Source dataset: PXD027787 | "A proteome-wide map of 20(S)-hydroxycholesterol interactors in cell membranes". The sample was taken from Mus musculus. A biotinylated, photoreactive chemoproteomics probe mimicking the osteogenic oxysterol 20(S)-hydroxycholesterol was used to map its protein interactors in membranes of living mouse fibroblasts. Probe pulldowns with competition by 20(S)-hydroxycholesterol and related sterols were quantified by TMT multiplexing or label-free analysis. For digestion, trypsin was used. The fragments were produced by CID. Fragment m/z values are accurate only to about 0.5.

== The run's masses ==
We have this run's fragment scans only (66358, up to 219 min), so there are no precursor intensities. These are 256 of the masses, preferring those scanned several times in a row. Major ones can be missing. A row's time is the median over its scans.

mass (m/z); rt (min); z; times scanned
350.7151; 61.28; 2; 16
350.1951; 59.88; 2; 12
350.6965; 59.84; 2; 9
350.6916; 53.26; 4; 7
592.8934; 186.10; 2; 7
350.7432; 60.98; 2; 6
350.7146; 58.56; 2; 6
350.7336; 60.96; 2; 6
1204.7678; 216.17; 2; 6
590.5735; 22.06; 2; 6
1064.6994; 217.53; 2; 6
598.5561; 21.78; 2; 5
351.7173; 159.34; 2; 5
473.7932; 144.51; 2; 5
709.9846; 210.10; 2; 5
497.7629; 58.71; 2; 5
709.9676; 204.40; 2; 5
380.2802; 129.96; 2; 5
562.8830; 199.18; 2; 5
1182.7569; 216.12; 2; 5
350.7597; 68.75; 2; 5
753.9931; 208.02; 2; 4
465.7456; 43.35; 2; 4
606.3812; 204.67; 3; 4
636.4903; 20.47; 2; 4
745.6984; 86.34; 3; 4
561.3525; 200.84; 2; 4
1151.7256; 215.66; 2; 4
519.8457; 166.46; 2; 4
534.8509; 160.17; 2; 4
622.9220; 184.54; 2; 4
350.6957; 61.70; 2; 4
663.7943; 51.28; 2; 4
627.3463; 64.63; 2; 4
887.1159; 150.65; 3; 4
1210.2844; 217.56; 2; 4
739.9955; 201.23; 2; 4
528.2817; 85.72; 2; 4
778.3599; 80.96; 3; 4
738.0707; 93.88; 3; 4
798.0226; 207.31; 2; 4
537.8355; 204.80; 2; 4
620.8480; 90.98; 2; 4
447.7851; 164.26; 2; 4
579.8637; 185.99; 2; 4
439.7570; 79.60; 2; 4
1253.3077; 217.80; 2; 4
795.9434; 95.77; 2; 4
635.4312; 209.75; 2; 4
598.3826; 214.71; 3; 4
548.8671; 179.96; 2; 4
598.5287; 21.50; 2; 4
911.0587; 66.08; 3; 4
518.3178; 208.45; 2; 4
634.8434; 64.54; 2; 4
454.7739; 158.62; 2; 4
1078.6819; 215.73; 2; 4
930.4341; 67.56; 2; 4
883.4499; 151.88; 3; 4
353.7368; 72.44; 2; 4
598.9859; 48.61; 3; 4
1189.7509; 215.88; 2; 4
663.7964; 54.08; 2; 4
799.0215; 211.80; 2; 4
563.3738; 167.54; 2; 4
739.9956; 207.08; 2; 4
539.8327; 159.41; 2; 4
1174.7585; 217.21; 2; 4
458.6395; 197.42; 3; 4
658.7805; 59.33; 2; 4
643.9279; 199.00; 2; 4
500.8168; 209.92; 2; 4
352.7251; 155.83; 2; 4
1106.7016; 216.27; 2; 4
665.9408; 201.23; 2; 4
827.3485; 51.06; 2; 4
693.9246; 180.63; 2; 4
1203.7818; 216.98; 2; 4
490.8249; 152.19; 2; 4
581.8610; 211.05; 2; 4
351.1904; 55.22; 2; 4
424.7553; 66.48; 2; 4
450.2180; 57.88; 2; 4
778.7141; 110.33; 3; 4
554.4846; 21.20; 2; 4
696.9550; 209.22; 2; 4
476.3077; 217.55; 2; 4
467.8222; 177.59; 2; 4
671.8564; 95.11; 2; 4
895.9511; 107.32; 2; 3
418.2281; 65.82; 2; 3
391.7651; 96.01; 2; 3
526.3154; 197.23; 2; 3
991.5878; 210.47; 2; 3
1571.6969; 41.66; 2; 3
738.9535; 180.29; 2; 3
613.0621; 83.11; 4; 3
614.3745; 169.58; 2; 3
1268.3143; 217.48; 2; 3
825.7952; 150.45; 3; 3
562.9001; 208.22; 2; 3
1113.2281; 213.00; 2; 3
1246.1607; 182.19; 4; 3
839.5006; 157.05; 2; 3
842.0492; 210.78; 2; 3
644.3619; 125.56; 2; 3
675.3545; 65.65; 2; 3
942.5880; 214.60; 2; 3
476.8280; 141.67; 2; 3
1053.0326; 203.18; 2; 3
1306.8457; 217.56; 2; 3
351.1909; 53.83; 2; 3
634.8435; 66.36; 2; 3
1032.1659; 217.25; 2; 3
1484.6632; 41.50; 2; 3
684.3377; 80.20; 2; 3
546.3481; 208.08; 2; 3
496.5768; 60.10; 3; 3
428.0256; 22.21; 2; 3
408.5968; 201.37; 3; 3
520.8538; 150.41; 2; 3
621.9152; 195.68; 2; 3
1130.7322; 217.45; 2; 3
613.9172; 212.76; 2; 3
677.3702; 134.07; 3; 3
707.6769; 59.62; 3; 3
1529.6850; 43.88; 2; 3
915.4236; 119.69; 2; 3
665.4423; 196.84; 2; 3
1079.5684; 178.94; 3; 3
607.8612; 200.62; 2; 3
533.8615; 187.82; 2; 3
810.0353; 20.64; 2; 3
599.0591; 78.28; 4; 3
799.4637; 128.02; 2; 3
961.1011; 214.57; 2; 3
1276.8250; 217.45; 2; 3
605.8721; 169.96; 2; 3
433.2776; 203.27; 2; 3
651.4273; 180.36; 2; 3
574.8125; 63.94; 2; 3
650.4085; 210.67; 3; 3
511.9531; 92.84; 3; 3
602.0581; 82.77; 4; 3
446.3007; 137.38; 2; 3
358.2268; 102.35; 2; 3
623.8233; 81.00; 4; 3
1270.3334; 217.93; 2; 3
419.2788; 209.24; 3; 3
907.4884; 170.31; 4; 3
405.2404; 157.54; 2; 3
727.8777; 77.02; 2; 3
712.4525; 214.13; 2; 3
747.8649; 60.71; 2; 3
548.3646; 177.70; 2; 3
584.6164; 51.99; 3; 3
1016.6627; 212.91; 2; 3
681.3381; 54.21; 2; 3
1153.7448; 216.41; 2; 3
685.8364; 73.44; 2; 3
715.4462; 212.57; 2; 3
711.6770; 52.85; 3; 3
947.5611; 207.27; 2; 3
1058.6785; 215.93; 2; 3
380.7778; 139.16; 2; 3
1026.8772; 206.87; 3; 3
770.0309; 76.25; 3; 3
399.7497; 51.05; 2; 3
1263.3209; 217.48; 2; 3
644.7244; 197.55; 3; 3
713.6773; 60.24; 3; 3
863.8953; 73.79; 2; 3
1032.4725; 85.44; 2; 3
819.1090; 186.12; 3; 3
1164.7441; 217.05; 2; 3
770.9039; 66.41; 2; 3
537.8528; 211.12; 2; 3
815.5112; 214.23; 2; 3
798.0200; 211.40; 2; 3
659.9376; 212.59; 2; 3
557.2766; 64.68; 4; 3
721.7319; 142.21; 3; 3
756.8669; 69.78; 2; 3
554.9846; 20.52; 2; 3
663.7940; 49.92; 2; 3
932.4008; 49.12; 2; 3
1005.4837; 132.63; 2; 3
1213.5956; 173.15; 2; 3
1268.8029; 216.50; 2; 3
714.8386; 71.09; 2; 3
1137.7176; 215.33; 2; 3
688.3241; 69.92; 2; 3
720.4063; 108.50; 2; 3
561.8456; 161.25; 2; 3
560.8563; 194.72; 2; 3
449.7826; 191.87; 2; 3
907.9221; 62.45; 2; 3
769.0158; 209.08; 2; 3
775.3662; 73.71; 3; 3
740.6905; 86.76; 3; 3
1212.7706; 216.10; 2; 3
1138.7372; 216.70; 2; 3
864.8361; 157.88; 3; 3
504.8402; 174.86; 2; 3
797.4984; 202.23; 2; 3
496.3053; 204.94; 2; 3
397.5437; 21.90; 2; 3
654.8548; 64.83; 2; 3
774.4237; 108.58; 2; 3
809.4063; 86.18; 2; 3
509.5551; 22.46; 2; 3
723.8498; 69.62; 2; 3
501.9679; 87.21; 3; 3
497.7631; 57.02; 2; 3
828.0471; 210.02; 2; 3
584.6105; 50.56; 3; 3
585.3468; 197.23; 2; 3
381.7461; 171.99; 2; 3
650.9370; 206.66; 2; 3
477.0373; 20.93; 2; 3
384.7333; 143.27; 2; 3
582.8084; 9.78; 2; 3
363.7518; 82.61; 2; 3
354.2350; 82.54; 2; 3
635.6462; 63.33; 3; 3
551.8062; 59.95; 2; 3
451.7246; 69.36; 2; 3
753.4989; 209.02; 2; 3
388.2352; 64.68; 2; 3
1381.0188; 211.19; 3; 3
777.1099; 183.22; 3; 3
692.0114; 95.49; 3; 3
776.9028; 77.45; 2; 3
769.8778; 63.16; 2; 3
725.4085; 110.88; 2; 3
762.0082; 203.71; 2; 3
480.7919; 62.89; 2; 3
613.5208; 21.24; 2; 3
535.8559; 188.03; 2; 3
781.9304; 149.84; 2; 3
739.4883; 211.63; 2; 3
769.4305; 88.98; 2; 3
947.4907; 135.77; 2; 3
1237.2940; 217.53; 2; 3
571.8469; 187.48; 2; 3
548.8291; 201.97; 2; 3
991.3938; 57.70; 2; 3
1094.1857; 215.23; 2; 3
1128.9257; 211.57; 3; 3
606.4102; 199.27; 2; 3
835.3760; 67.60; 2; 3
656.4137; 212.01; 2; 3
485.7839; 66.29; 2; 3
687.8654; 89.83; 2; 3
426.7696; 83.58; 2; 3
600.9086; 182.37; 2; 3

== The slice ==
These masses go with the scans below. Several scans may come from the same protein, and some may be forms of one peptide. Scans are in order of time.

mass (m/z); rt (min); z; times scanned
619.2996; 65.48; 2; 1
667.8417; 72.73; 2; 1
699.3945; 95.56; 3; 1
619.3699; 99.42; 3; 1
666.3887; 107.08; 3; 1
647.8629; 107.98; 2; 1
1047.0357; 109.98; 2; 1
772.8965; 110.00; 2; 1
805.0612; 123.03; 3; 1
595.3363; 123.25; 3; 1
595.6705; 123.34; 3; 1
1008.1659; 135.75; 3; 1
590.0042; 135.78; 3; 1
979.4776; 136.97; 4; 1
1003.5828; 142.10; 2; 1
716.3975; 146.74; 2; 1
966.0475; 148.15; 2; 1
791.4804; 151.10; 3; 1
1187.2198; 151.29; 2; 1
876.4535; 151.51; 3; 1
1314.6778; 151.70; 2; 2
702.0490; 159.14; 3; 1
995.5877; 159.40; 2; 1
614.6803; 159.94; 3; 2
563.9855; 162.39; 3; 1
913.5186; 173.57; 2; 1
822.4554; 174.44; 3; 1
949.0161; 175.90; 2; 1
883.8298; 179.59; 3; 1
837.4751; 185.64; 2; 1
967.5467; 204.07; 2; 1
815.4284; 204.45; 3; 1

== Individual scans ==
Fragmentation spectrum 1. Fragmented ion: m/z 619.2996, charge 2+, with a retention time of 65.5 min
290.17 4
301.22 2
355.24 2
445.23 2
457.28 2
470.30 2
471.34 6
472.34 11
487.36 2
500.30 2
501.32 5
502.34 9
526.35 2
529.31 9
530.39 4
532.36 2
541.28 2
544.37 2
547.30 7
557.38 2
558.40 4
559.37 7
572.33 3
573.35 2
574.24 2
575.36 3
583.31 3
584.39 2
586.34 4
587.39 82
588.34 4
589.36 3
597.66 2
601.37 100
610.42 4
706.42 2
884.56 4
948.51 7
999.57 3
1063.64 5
Peak identities: 290.17: y2, 706.42: b4, 948.51: b6, 1063.64: b7, 559.37: b3-H2O, 610.42: parent-H2O++
Proposed peptide: [+229.1629]-AM[+15.9949]EELEDR, probability 0.90

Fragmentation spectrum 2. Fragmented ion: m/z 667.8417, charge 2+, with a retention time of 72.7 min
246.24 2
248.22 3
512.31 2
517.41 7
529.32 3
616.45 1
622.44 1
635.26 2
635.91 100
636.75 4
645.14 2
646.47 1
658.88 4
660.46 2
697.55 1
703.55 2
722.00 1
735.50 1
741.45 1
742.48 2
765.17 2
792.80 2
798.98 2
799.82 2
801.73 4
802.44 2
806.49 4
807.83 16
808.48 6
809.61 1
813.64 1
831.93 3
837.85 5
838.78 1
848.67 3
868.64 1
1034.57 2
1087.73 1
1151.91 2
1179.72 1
Peak identities: 529.32: y4, 806.49: b6, 658.88: parent-H2O++
Proposed peptide: [+229.1629]-ASLM[+15.9949]SAPPC[+57.0215]R, probability 0.90

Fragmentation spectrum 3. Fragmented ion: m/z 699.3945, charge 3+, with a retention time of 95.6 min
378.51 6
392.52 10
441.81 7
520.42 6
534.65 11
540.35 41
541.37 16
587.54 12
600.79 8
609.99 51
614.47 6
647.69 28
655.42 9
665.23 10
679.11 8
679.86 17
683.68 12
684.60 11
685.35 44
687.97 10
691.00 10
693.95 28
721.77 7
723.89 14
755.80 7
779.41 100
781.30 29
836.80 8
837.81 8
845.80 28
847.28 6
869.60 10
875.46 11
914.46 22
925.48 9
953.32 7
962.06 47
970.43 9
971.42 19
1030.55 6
Peak identities: 540.35: y4, 655.42: y5, 869.60: y7, 587.54: b1, 392.52: b3++, 441.81: b4++, 534.65: b6++, 614.47: b7++, 665.23: b8++, 721.77: b9++, 779.41: b10++, 541.37: y4 isotope
Proposed peptide: [+229.1629]-K[+229.1629]PVVGQC[+57.0215]TIDHLDR, probability 0.99

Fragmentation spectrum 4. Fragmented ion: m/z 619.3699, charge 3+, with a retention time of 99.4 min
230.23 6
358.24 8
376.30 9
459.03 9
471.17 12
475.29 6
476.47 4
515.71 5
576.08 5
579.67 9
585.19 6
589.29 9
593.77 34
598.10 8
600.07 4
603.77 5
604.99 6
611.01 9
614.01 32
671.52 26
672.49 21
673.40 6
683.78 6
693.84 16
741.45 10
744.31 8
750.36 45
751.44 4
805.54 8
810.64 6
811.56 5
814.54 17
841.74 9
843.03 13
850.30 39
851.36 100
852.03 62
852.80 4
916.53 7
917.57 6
Peak identities: 376.30: y1, 475.29: y2, 671.52: y4, 693.84: y10++, 750.36: y11++, 916.53: b6, 459.03: b6++, 593.77: b8++, 810.64: y5-NH3
Proposed peptide: [+229.1629]-QLC[+57.0215]GNNIRPVVK[+229.1629], probability 0.99

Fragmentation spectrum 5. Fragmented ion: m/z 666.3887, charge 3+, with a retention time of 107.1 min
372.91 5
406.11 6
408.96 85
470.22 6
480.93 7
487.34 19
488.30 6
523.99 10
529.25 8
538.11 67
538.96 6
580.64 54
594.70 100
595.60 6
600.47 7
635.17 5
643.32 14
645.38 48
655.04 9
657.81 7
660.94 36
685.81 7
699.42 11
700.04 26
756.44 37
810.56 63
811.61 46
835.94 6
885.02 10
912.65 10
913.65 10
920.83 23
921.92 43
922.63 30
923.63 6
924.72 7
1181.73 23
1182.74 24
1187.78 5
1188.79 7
Peak identities: 487.34: y4, 600.47: y5, 810.56: y7, 406.11: y7++, 1181.73: y11, 408.96: b3++, 480.93: b5++, 538.11: b6++, 1187.78: b7, 594.70: b7++, 643.32: b8++, 699.42: b9++, 756.44: b10++, 470.22: y4-NH3, 488.30: y4 isotope
Proposed peptide: [+229.1629]-NK[+229.1629]DGSNLPILPSQR, probability 0.99

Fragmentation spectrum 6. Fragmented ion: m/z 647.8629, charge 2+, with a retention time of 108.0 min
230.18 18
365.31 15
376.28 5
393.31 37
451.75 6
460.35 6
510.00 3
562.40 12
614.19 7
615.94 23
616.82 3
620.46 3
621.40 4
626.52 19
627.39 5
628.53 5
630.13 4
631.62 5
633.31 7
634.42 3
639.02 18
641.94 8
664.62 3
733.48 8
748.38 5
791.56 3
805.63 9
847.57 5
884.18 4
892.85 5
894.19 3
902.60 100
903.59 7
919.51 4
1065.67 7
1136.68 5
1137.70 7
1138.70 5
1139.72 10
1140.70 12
Peak identities: 376.28: y1, 562.40: y2, 748.38: y4, 805.63: y5, 902.60: y6, 393.31: b1, 733.48: b5, 919.51: b6, 365.31: a1, 639.02: parent-H2O++, 903.59: y6 isotope
Proposed peptide: [+229.1629]-YPGGEWK[+229.1629], probability 0.99

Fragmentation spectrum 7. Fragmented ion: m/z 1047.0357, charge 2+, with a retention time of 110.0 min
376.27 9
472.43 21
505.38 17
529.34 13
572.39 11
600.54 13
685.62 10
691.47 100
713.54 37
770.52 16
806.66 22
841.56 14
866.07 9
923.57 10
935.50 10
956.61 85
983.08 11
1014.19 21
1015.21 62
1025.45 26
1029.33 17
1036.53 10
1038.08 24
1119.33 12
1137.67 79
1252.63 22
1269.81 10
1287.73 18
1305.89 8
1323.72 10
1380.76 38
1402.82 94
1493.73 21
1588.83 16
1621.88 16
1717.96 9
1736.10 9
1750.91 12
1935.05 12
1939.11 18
Peak identities: 376.27: y1, 505.38: y2, 691.47: y4, 806.66: y5, 935.50: y6, 1036.53: y7, 1137.67: y8, 1252.63: y9, 1323.72: y10, 1380.76: y11, 1493.73: y12, 1621.88: y14, 1750.91: y15, 472.43: b2, 529.34: b3, 600.54: b4, 713.54: b5, 770.52: b6, 841.56: b7, 956.61: b8, 1287.73: b11, 1402.82: b12, 1588.83: b14, 1717.96: b15, 1269.81: b11-H2O, 572.39: a4, 685.62: a5, 1038.08: parent-H2O++
Proposed peptide: [+229.1629]-LEGALGADTTEDGEEK[+229.1629], probability 0.99

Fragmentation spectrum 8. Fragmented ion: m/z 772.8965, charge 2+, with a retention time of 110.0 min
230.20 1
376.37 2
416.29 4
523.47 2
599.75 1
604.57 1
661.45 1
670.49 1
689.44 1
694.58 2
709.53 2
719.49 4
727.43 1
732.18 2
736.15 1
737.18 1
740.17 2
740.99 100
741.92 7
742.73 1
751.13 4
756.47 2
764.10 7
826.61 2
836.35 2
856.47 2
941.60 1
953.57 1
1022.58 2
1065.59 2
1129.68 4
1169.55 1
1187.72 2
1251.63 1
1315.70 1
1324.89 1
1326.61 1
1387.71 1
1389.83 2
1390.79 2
Peak identities: 376.37: y1, 523.47: y2, 709.53: y4, 1129.68: y7, 416.29: b2, 689.44: b4, 1022.58: b7, 1169.55: b8, 764.10: parent-H2O++
Proposed peptide: [+229.1629]-ADC[+57.0215]LM[+15.9949]GEFK[+229.1629], probability 0.90

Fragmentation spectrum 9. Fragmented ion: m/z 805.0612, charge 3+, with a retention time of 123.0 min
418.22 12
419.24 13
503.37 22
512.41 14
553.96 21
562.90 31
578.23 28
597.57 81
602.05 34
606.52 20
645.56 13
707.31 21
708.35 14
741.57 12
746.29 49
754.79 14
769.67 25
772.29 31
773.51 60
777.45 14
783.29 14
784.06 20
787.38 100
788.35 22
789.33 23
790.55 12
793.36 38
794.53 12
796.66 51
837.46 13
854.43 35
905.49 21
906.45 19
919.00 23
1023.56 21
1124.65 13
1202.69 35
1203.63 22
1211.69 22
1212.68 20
Peak identities: 418.22: y4, 578.23: y5, 707.31: y6, 905.49: y8, 1202.69: y11, 602.05: y11++, 645.56: y12++, 837.46: b5, 1023.56: b7, 512.41: b7++, 1124.65: b8, 562.90: b8++, 1211.69: b9, 606.52: b9++, 754.79: b12++, 854.43: b14++, 789.33: y7-NH3 or y15++, 1203.63: y11 isotope, 1212.68: b9 isotope
Proposed peptide: [+229.1629]-NYQMASVTSPSLVVEC[+57.0215]GGER, probability 0.90

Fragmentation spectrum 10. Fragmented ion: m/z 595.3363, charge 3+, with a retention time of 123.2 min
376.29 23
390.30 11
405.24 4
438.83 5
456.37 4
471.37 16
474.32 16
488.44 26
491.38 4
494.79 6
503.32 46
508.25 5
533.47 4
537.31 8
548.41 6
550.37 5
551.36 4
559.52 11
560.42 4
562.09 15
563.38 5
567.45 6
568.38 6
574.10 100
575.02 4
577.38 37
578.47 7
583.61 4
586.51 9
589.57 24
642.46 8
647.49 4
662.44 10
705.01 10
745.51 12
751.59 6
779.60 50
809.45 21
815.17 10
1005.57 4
Peak identities: 376.29: y1, 491.38: y2, 548.41: y3, 662.44: y4, 809.45: y5, 405.24: y5++, 1005.57: y7, 503.32: y7++, 456.37: b2, 642.46: b3, 779.60: b4, 390.30: b4++, 438.83: b5++, 488.44: b6++, 562.09: b7++, 647.49: b9++, 705.01: b10++, 474.32: y2-NH3, 589.57: parent-H2O+++
Proposed peptide: [+229.1629]-LLWHPVM[+15.9949]NGDK[+229.1629], probability 0.99

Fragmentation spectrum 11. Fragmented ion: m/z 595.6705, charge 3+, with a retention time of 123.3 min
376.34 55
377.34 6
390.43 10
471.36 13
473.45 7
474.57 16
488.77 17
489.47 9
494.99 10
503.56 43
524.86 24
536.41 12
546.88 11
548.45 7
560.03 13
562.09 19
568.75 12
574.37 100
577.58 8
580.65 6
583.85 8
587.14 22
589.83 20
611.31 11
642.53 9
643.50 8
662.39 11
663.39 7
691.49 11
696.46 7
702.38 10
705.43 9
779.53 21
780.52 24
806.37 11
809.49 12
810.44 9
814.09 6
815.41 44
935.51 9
Peak identities: 376.34: y1, 548.45: y3, 662.39: y4, 809.49: y5, 503.56: y7++, 642.53: b3, 779.53: b4, 390.43: b4++, 488.77: b6++, 562.09: b7++, 473.45: y2-H2O, 377.34: y1 isotope
Proposed peptide: [+229.1629]-LLWHPVM[+15.9949]NGDK[+229.1629] via the M+1 peak, probability 0.98

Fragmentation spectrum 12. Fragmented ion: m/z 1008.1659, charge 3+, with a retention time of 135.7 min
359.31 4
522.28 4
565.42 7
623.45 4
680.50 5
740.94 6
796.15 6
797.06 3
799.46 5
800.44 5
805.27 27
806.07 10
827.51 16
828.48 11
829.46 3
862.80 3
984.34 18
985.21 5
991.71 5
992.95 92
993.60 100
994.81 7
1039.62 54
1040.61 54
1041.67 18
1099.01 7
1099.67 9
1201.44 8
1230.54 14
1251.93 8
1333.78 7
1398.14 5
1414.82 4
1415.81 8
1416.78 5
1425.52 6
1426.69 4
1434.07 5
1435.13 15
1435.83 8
Peak identities: 565.42: y5, 805.27: y13++, 862.80: y14++, 992.95: y16++, 1099.01: y18++, 359.31: b1, 522.28: b2, 623.45: b3, 680.50: b4, 827.51: b5, 1039.62: b7, 1414.82: b10, 796.15: y13-H2O++, 1415.81: b22-H2O++, 799.46: a5, 828.48: b5 isotope
Proposed peptide: [+229.1629]-EYTGFPDPYDELNSGK[+229.1629]GEGVAYR, probability 0.90

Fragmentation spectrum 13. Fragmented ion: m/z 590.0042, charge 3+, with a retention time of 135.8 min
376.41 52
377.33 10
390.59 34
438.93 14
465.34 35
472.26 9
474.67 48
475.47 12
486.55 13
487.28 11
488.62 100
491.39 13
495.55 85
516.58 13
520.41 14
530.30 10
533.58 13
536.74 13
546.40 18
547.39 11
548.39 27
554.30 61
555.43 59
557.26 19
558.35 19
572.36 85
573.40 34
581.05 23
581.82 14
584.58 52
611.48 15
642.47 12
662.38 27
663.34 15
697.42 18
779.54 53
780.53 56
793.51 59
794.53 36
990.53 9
Against scan 10, the neutral mass is about 16.00 Da lighter. Recurring here: scan 10's b4, b4++, b5++, b6++, y1, y2, y3 and y4. Shifted by that mass, divided by the ion's charge: that scan's b7++ to 554.30, y5 to 793.51, y7++ to 495.55.
Peak identities: 376.41: y1, 491.39: y2, 548.39: y3, 662.38: y4, 793.51: y5, 495.55: y7++, 642.47: b3, 779.54: b4, 390.59: b4++, 438.93: b5++, 488.62: b6++, 554.30: b7++, 377.33: y1 isotope, 663.34: y4 isotope, 794.53: y5 isotope
Proposed peptide: [+229.1629]-LLWHPVMNGDK[+229.1629], probability 0.99

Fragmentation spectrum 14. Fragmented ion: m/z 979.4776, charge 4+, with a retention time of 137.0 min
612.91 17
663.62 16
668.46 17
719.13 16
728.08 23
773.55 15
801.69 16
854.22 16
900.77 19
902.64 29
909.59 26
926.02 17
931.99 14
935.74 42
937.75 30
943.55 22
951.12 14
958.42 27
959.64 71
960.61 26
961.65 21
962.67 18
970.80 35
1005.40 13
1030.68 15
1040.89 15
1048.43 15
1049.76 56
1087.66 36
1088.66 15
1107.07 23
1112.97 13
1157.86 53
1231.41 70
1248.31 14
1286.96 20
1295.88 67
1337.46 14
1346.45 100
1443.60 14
Peak identities: 902.64: y6, 668.46: y9++, 854.22: y12++, 935.74: y13++, 1049.76: y15++, 1107.07: y16++, 1157.86: y17++, 1231.41: y18++, 1295.88: y19++, 1346.45: y20++, 1443.60: y22++, 773.55: b5, 959.64: b7, 1030.68: b8, 1087.66: b9, 612.91: b10++, 663.62: b11++, 728.08: b12++, 801.69: b13++, 909.59: b15++, 951.12: b23+++, 1005.40: b24+++, 900.77: b15-H2O++, 960.61: b7 isotope, 1088.66: b9 isotope
Proposed peptide: [+229.1629]-SLLTEADAGHTEFTDEVYQNENRYPGGEWK[+229.1629], probability 0.99

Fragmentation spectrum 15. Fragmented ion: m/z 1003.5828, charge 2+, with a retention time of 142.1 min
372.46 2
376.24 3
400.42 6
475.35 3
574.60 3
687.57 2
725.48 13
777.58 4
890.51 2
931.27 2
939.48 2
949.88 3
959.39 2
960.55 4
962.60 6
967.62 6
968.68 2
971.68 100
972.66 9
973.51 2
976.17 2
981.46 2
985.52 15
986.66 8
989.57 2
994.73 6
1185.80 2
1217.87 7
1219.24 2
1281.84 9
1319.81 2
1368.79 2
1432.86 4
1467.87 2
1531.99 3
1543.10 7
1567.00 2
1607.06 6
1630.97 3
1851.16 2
Peak identities: 376.24: y1, 475.35: y2, 574.60: y3, 687.57: y4, 1281.84: y10, 1607.06: y13, 400.42: b2, 725.48: b5, 986.66: b8, 1319.81: b11, 1432.86: b12, 1531.99: b13, 1630.97: b14, 372.46: a2, 994.73: parent-H2O++
Proposed peptide: [+229.1629]-GIPLDSSSSM[+15.9949]VIVVK[+229.1629], probability 0.99

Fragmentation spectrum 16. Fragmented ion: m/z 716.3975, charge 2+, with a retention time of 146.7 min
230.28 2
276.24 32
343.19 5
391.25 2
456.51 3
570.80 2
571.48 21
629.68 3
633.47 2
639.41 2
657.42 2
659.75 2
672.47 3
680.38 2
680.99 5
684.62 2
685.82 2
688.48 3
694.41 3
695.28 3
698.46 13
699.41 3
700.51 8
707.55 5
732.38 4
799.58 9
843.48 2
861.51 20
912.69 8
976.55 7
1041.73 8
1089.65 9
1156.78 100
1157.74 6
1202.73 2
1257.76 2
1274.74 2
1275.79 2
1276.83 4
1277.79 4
Peak identities: 276.24: y2, 391.25: y3, 732.38: y6, 861.51: y7, 976.55: y8, 1089.65: y9, 456.51: b2, 571.48: b3, 700.51: b4, 799.58: b5, 912.69: b6, 1041.73: b7, 1156.78: b8, 1257.76: b9, 843.48: y7-H2O, 672.47: a4, 707.55: parent-H2O++, 1157.74: b8 isotope
Proposed peptide: [+229.1629]-LIDEVIEDTR, probability 0.99

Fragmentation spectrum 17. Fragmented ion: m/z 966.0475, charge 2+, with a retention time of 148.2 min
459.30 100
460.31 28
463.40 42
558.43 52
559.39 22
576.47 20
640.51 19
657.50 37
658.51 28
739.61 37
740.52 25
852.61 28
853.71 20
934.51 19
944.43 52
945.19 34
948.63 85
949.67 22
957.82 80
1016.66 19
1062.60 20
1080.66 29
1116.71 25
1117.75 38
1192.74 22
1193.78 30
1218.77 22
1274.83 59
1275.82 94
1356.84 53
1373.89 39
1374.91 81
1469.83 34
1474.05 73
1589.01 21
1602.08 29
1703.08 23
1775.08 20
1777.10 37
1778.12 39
Peak identities: 463.40: y2, 576.47: y3, 739.61: y4, 852.61: y5, 1116.71: y7, 1274.83: y9, 1373.89: y10, 459.30: b2, 558.43: b3, 657.50: b4, 1192.74: b9, 1356.84: y10-NH3, 640.51: b4-NH3, 1062.60: b8-NH3, 460.31: b2 isotope, 559.39: b3 isotope, 853.71: y5 isotope
Proposed peptide: [+229.1629]-NDVVGTTYLYLSK[+229.1629], probability 0.99

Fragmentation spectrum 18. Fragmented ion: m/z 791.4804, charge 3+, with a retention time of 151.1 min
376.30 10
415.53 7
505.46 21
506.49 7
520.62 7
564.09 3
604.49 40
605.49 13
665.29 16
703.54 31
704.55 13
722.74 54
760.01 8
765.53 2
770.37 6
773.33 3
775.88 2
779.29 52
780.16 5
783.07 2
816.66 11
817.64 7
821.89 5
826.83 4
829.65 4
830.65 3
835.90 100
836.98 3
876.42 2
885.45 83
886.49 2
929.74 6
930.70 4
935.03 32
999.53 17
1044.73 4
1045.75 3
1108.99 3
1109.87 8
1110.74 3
Peak identities: 376.30: y1, 505.46: y2, 604.49: y3, 703.54: y4, 816.66: y5, 929.74: y6, 1044.73: y7, 829.65: b3, 415.53: b3++, 520.62: b5++, 564.09: b6++, 665.29: b8++, 722.74: b9++, 779.29: b10++, 835.90: b11++, 885.45: b12++, 935.03: b13++, 999.53: b14++, 1109.87: b6-NH3, 506.49: y2 isotope, 605.49: y3 isotope, 704.55: y4 isotope, 817.64: y5 isotope, 830.65: b3 isotope, 930.70: y6 isotope, 1045.75: y7 isotope, 1110.74: b6-NH3 isotope
Proposed peptide: [+229.1629]-K[+229.1629]LEPISSDDLLVVEK[+229.1629], probability 0.99

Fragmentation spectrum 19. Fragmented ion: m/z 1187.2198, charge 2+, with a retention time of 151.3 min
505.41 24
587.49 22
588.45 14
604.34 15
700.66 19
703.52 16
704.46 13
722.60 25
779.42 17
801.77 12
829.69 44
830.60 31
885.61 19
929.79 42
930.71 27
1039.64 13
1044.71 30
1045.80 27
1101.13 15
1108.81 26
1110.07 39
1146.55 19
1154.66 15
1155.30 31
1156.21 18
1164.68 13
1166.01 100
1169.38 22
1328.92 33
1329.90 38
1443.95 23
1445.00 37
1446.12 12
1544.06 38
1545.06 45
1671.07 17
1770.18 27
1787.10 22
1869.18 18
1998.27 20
Peak identities: 505.41: y2, 604.34: y3, 703.52: y4, 929.79: y6, 1044.71: y7, 1544.06: y12, 700.66: b2, 829.69: b3, 1039.64: b5, 1328.92: b8, 1443.95: b9, 722.60: b9++, 1108.81: b6-H2O, 801.77: a3, 587.49: b1 or y3-NH3, 930.71: y6 isotope, 1545.06: y12 isotope
Proposed peptide: [+229.1629]-K[+229.1629]LEPISSDDLLVVEK[+229.1629] via the M+1 peak, probability 0.99

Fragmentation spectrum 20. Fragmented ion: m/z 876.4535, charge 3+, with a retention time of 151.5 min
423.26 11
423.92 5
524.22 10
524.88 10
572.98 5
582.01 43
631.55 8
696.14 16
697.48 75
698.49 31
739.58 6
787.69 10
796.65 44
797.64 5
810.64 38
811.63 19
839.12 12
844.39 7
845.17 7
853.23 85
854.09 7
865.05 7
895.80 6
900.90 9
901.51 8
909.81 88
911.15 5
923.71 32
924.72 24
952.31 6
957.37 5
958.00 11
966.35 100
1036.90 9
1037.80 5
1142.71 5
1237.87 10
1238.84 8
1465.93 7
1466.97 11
Peak identities: 697.48: y7, 810.64: y8, 923.71: y9, 1036.90: y10, 1237.87: y12, 1465.93: y14, 423.26: b5++, 524.22: b7++, 582.01: b8++, 631.55: b9++, 696.14: b10++, 739.58: b11++, 796.65: b12++, 853.23: b13++, 909.81: b14++, 966.35: b15++, 787.69: b12-H2O++, 900.90: b14-H2O++ or b14-NH3++, 698.49: y7 isotope, 811.63: y8 isotope, 924.72: y9 isotope, 1037.80: y10 isotope, 1238.84: y12 isotope
Proposed peptide: [+229.1629]-DRDNDSDDVESNLLLPAGIALR, probability 0.90

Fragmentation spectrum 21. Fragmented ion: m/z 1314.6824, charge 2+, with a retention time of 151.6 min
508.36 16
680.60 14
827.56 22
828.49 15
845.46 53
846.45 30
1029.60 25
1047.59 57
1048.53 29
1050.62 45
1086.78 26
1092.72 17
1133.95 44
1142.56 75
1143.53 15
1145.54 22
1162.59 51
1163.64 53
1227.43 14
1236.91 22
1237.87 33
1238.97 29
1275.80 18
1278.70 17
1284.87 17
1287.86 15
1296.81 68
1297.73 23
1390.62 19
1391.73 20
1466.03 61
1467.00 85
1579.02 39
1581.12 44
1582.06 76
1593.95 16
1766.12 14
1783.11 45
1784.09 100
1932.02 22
Peak identities: 1237.87: y12, 1466.03: y14, 1581.12: y15, 1783.11: y17, 1142.56: y21++, 845.46: b5, 1047.59: b7, 1162.59: b8, 1390.62: b10, 1227.43: b21++, 680.60: y7-NH3, 1766.12: y17-NH3, 827.56: b5-H2O, 1029.60: b7-H2O, 1145.54: b8-NH3, 846.45: b5 isotope, 1048.53: b7 isotope, 1238.97: y12 isotope, 1391.73: b10 isotope
Proposed peptide: [+229.1629]-DRDNDSDDVESNLLLPAGIALR via the M+1 peak, probability 0.90

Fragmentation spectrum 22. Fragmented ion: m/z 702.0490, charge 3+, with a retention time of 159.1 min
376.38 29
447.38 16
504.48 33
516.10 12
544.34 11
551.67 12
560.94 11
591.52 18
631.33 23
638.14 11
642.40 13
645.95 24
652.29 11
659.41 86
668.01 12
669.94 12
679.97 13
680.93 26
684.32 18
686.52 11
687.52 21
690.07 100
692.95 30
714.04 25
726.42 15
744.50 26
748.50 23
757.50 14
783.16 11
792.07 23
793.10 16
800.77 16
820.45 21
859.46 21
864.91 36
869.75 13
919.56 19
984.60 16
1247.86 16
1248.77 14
Peak identities: 376.38: y1, 447.38: y2, 504.48: y3, 591.52: y4, 560.94: y9++, 642.40: b3, 869.75: b5, 984.60: b6, 714.04: b10++, 757.50: b11++, 864.91: b14++, 748.50: b11-H2O++, 792.07: b12-H2O++
Proposed peptide: [+229.1629]-WLLLNDPEDTSSGAK[+229.1629], probability 0.90

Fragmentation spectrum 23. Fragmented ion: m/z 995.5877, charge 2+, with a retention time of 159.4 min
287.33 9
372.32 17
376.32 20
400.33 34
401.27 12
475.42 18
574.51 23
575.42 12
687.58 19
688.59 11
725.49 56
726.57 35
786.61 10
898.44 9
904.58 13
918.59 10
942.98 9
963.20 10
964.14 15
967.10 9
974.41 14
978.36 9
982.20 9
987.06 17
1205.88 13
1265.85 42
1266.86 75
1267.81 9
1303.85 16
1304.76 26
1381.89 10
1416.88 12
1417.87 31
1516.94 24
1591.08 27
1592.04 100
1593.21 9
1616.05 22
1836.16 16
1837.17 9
Relative to scan 15, this peptide measures about 15.99 Da lighter. The peaks in common include scan 15's b2, b5, y1, y2, y3 and y4. Moved by the same mass: scan 15's b11 to 1303.85, b12 to 1416.88, y10 to 1265.85, y13 to 1591.08.
Peak identities: 376.32: y1, 475.42: y2, 574.51: y3, 687.58: y4, 786.61: y5, 1265.85: y10, 1591.08: y13, 287.33: b1, 400.33: b2, 725.49: b5, 1303.85: b11, 1416.88: b12, 372.32: a2, 401.27: b2 isotope, 575.42: y3 isotope, 688.59: y4 isotope
Proposed peptide: [+229.1629]-GIPLDSSSSMVIVVK[+229.1629], probability 0.99

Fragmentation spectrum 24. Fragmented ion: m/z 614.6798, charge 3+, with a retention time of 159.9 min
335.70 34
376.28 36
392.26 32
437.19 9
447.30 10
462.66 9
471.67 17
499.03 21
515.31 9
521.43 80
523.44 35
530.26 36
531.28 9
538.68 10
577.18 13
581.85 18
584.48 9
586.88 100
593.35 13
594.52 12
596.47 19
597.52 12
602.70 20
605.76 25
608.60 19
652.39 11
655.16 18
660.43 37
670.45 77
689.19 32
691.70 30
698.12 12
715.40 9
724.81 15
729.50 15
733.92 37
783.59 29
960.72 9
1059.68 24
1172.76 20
Peak identities: 376.28: y1, 523.44: y2, 670.45: y3, 335.70: y3++, 783.59: y4, 392.26: y4++, 437.19: b6++, 960.72: b7, 1059.68: b8, 530.26: b8++, 1172.76: b9, 586.88: b9++, 660.43: b10++, 733.92: b11++, 521.43: b8-H2O++
Proposed peptide: [+229.1629]-TPNFPSSVLFM[+15.9949]K[+229.1629], probability 0.99

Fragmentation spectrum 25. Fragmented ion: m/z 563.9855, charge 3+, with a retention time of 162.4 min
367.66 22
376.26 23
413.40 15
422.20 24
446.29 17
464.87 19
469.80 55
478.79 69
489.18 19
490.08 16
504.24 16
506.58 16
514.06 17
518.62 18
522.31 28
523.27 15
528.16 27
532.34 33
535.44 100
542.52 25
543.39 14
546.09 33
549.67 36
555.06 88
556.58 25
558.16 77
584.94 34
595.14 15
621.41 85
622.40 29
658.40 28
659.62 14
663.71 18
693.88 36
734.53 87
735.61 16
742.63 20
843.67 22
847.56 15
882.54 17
Peak identities: 522.31: y4, 621.41: y5, 734.53: y6, 847.56: y7, 742.63: b5, 843.67: b6, 478.79: b7++, 535.44: b8++, 584.94: b9++, 658.40: b10++, 693.88: b11++, 413.40: b6-H2O++, 558.16: parent-H2O+++, 622.40: y5 isotope, 735.61: y6 isotope
Proposed peptide: [+229.1629]-LDAVNTLLVM[+15.9949]AER, probability 0.90

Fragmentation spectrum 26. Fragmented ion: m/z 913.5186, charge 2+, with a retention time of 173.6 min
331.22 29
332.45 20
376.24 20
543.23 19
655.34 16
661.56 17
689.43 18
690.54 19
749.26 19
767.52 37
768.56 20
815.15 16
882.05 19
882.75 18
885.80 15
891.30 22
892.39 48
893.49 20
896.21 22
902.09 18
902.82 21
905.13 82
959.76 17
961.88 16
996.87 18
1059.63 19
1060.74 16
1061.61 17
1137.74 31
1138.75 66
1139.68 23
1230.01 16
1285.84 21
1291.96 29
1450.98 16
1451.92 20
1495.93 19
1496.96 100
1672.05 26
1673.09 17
Against scan 24, the neutral mass is about 15.99 Da lighter. Recurring here: that scan's b8 and y1. Shifted by that mass: scan 24's y4 to 767.52.
Peak identities: 376.24: y1, 767.52: y4, 1137.74: y8, 1495.93: y11, 331.22: b1, 689.43: b4, 1059.63: b8, 1060.74: b8 isotope
Proposed peptide: [+229.1629]-TPNFPSSVLFMK[+229.1629], probability 0.90

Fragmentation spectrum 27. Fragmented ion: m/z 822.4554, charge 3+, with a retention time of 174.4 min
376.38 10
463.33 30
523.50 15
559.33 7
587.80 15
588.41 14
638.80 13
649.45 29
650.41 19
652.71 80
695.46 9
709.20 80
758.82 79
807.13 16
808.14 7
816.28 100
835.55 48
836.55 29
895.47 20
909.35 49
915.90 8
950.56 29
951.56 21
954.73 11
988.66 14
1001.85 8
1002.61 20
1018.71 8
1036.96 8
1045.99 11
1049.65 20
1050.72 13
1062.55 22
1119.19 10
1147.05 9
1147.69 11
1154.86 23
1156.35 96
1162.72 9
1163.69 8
Peak identities: 376.38: y1, 463.33: y2, 649.45: y3, 835.55: y4, 950.56: y5, 1049.65: y6, 1162.72: y7, 1018.71: y12++, 1062.55: y13++, 559.33: b3, 523.50: b5++, 587.80: b6++, 652.71: b7++, 709.20: b8++, 758.82: b9++, 816.28: b10++, 909.35: b11++, 1001.85: b12++, 1045.99: b13++, 807.13: b10-H2O++, 836.55: y4 isotope, 951.56: y5 isotope, 1050.72: y6 isotope, 1163.69: y7 isotope
Proposed peptide: [+229.1629]-LSEK[+229.1629]EEEIVDWWSK[+229.1629], probability 0.99

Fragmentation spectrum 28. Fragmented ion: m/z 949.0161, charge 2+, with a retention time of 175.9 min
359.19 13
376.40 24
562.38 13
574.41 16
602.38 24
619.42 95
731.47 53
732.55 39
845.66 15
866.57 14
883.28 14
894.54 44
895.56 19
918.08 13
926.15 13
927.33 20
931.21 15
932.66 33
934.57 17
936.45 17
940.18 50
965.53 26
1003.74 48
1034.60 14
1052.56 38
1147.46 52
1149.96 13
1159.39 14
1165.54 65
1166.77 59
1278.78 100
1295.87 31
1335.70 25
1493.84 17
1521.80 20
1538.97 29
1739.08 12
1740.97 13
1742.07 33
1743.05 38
Peak identities: 376.40: y1, 562.38: y2, 619.42: y3, 732.55: y4, 845.66: y5, 932.66: y6, 1003.74: y7, 1166.77: y8, 1295.87: y9, 1538.97: y11, 359.19: b1, 602.38: b3, 731.47: b4, 894.54: b5, 965.53: b6, 1052.56: b7, 1165.54: b8, 1278.78: b9, 1335.70: b10, 1521.80: b11, 1034.60: b7-H2O, 574.41: a3, 866.57: a5, 1493.84: a11, 940.18: parent-H2O++, 895.56: b5 isotope
Proposed peptide: [+229.1629]-EGWEYASLIGWK[+229.1629], probability 0.99

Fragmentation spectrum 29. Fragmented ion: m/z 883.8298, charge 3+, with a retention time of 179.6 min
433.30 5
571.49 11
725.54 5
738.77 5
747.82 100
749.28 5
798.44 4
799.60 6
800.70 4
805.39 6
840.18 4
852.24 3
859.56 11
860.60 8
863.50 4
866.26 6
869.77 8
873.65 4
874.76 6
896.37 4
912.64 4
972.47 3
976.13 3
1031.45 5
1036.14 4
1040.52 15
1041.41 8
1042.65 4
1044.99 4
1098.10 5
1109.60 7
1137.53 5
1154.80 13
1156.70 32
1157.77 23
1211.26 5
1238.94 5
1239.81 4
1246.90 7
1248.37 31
Compared with scan 16, the neutral mass is about 1217.69 Da heavier. Shared peaks include scan 16's b3, b5, b6 and b8.
Peak identities: 433.30: y2, 859.56: y6, 747.82: y11++, 869.77: y13++, 1040.52: y16++, 571.49: b3, 799.60: b5, 912.64: b6, 1156.70: b8, 800.70: b5 isotope, 1157.77: b8 isotope
Proposed peptide: [+229.1629]-LIDEVIEDTRYTLPVTEGK[+229.1629], probability 0.99

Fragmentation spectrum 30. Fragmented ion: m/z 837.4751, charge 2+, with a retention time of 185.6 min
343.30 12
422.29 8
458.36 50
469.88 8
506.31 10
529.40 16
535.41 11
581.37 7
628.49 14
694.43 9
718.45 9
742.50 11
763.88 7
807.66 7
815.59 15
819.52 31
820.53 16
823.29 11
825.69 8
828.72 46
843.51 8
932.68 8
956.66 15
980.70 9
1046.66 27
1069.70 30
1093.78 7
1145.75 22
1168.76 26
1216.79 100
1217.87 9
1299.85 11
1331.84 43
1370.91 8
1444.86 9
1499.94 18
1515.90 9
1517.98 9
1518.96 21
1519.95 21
Relative to scan 25, the neutral mass is about 16.00 Da lighter. Shared peaks include that scan's b5 and b6. Shifted by that mass: scan 25's y4 to 506.31, y6 to 718.45.
Peak identities: 506.31: y4, 718.45: y6, 932.68: y8, 1046.66: y9, 1145.75: y10, 1216.79: y11, 1331.84: y12, 343.30: b1, 458.36: b2, 529.40: b3, 628.49: b4, 742.50: b5, 843.51: b6, 422.29: b6++, 956.66: b7, 1069.70: b8, 1168.76: b9, 1299.85: b10, 1370.91: b11, 1499.94: b12, 815.59: a6, 828.72: parent-H2O++, 1217.87: y11 isotope
Proposed peptide: [+229.1629]-LDAVNTLLVMAER, probability 0.99

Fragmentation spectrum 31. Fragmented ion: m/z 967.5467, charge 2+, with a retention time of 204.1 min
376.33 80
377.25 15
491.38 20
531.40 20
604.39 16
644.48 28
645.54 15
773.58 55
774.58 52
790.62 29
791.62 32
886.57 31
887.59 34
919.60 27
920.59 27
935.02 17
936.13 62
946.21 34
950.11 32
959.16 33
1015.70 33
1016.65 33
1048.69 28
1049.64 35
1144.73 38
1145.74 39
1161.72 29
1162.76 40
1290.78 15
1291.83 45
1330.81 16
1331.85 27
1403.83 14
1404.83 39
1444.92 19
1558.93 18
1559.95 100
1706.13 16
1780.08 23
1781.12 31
Peak identities: 376.33: y1, 491.38: y2, 604.39: y3, 790.62: y4, 919.60: y5, 1048.69: y6, 1161.72: y7, 1290.78: y8, 1403.83: y9, 531.40: b3, 644.48: b4, 773.58: b5, 886.57: b6, 1015.70: b7, 1144.73: b8, 1330.81: b9, 1558.93: b11, 377.25: y1 isotope, 645.54: b4 isotope
Proposed peptide: [+229.1629]-STLLEIEEWLDK[+229.1629], probability 0.99

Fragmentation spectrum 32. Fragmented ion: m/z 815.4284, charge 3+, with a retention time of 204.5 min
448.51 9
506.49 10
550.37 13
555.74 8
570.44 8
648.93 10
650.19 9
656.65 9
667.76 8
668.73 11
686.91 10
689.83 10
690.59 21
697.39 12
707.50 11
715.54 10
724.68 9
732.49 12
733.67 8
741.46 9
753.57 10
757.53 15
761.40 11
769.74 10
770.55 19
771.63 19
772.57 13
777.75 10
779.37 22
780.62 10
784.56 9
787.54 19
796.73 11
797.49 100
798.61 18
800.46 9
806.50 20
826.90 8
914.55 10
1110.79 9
Peak identities: 550.37: y4, 667.76: y10++, 800.46: b5, 914.55: b6, 1110.79: b8, 648.93: b9++, 770.55: b11++, 826.90: b12++
Proposed peptide: [+229.1629]-VDNELNPVWNEILEFDLR, probability 0.90

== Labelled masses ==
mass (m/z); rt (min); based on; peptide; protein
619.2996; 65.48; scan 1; [+229.1629]-AM[+15.9949]EELEDR; Myof
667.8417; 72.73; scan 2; [+229.1629]-ASLM[+15.9949]SAPPC[+57.0215]R; Myof
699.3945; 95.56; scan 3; [+229.1629]-K[+229.1629]PVVGQC[+57.0215]TIDHLDR; Myof
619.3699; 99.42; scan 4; [+229.1629]-QLC[+57.0215]GNNIRPVVK[+229.1629]; Myof
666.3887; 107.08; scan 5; [+229.1629]-NK[+229.1629]DGSNLPILPSQR; Myof
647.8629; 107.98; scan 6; [+229.1629]-YPGGEWK[+229.1629]; Myof
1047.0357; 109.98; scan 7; [+229.1629]-LEGALGADTTEDGEEK[+229.1629]; Myof
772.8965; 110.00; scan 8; [+229.1629]-ADC[+57.0215]LM[+15.9949]GEFK[+229.1629]; Myof
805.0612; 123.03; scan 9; [+229.1629]-NYQMASVTSPSLVVEC[+57.0215]GGER; Myof
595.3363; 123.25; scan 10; [+229.1629]-LLWHPVM[+15.9949]NGDK[+229.1629]; Myof
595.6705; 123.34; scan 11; [+229.1629]-LLWHPVM[+15.9949]NGDK[+229.1629] via the M+1 peak; Myof
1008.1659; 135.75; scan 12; [+229.1629]-EYTGFPDPYDELNSGK[+229.1629]GEGVAYR; Myof
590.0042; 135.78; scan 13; [+229.1629]-LLWHPVMNGDK[+229.1629]; Myof
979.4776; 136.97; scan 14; [+229.1629]-SLLTEADAGHTEFTDEVYQNENRYPGGEWK[+229.1629]; Myof
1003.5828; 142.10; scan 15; [+229.1629]-GIPLDSSSSM[+15.9949]VIVVK[+229.1629]; a variant or close relative of Myof
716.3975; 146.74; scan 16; [+229.1629]-LIDEVIEDTR; Myof
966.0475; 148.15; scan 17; [+229.1629]-NDVVGTTYLYLSK[+229.1629]; Myof
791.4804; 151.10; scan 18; [+229.1629]-K[+229.1629]LEPISSDDLLVVEK[+229.1629]; Myof
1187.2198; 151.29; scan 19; [+229.1629]-K[+229.1629]LEPISSDDLLVVEK[+229.1629] via the M+1 peak; Myof
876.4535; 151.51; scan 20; [+229.1629]-DRDNDSDDVESNLLLPAGIALR; Myof
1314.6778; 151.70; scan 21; [+229.1629]-DRDNDSDDVESNLLLPAGIALR via the M+1 peak; Myof
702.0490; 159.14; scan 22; [+229.1629]-WLLLNDPEDTSSGAK[+229.1629]; Myof
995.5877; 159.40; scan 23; [+229.1629]-GIPLDSSSSMVIVVK[+229.1629]; a variant or close relative of Myof
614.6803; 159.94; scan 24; [+229.1629]-TPNFPSSVLFM[+15.9949]K[+229.1629]; Myof
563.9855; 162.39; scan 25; [+229.1629]-LDAVNTLLVM[+15.9949]AER; Myof
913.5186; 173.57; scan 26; [+229.1629]-TPNFPSSVLFMK[+229.1629]; Myof
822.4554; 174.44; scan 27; [+229.1629]-LSEK[+229.1629]EEEIVDWWSK[+229.1629]; Myof
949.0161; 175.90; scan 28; [+229.1629]-EGWEYASLIGWK[+229.1629]; Myof
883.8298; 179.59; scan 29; [+229.1629]-LIDEVIEDTRYTLPVTEGK[+229.1629]; Myof
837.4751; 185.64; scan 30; [+229.1629]-LDAVNTLLVMAER; Myof
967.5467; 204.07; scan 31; [+229.1629]-STLLEIEEWLDK[+229.1629]; Myof
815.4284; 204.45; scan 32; [+229.1629]-VDNELNPVWNEILEFDLR; Myof

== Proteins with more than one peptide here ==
- Scans 1, 2, 3, 4, 5, 6, 7, 8, 9, 10, 11, 12, 13, 14, 15, 16, 17, 18, 19, 20, 21, 22, 23, 24, 25, 26, 27, 28, 29, 30, 31 and 32: 25 peptides of Myoferlin (Myof, Q69ZN7) or of its close relatives.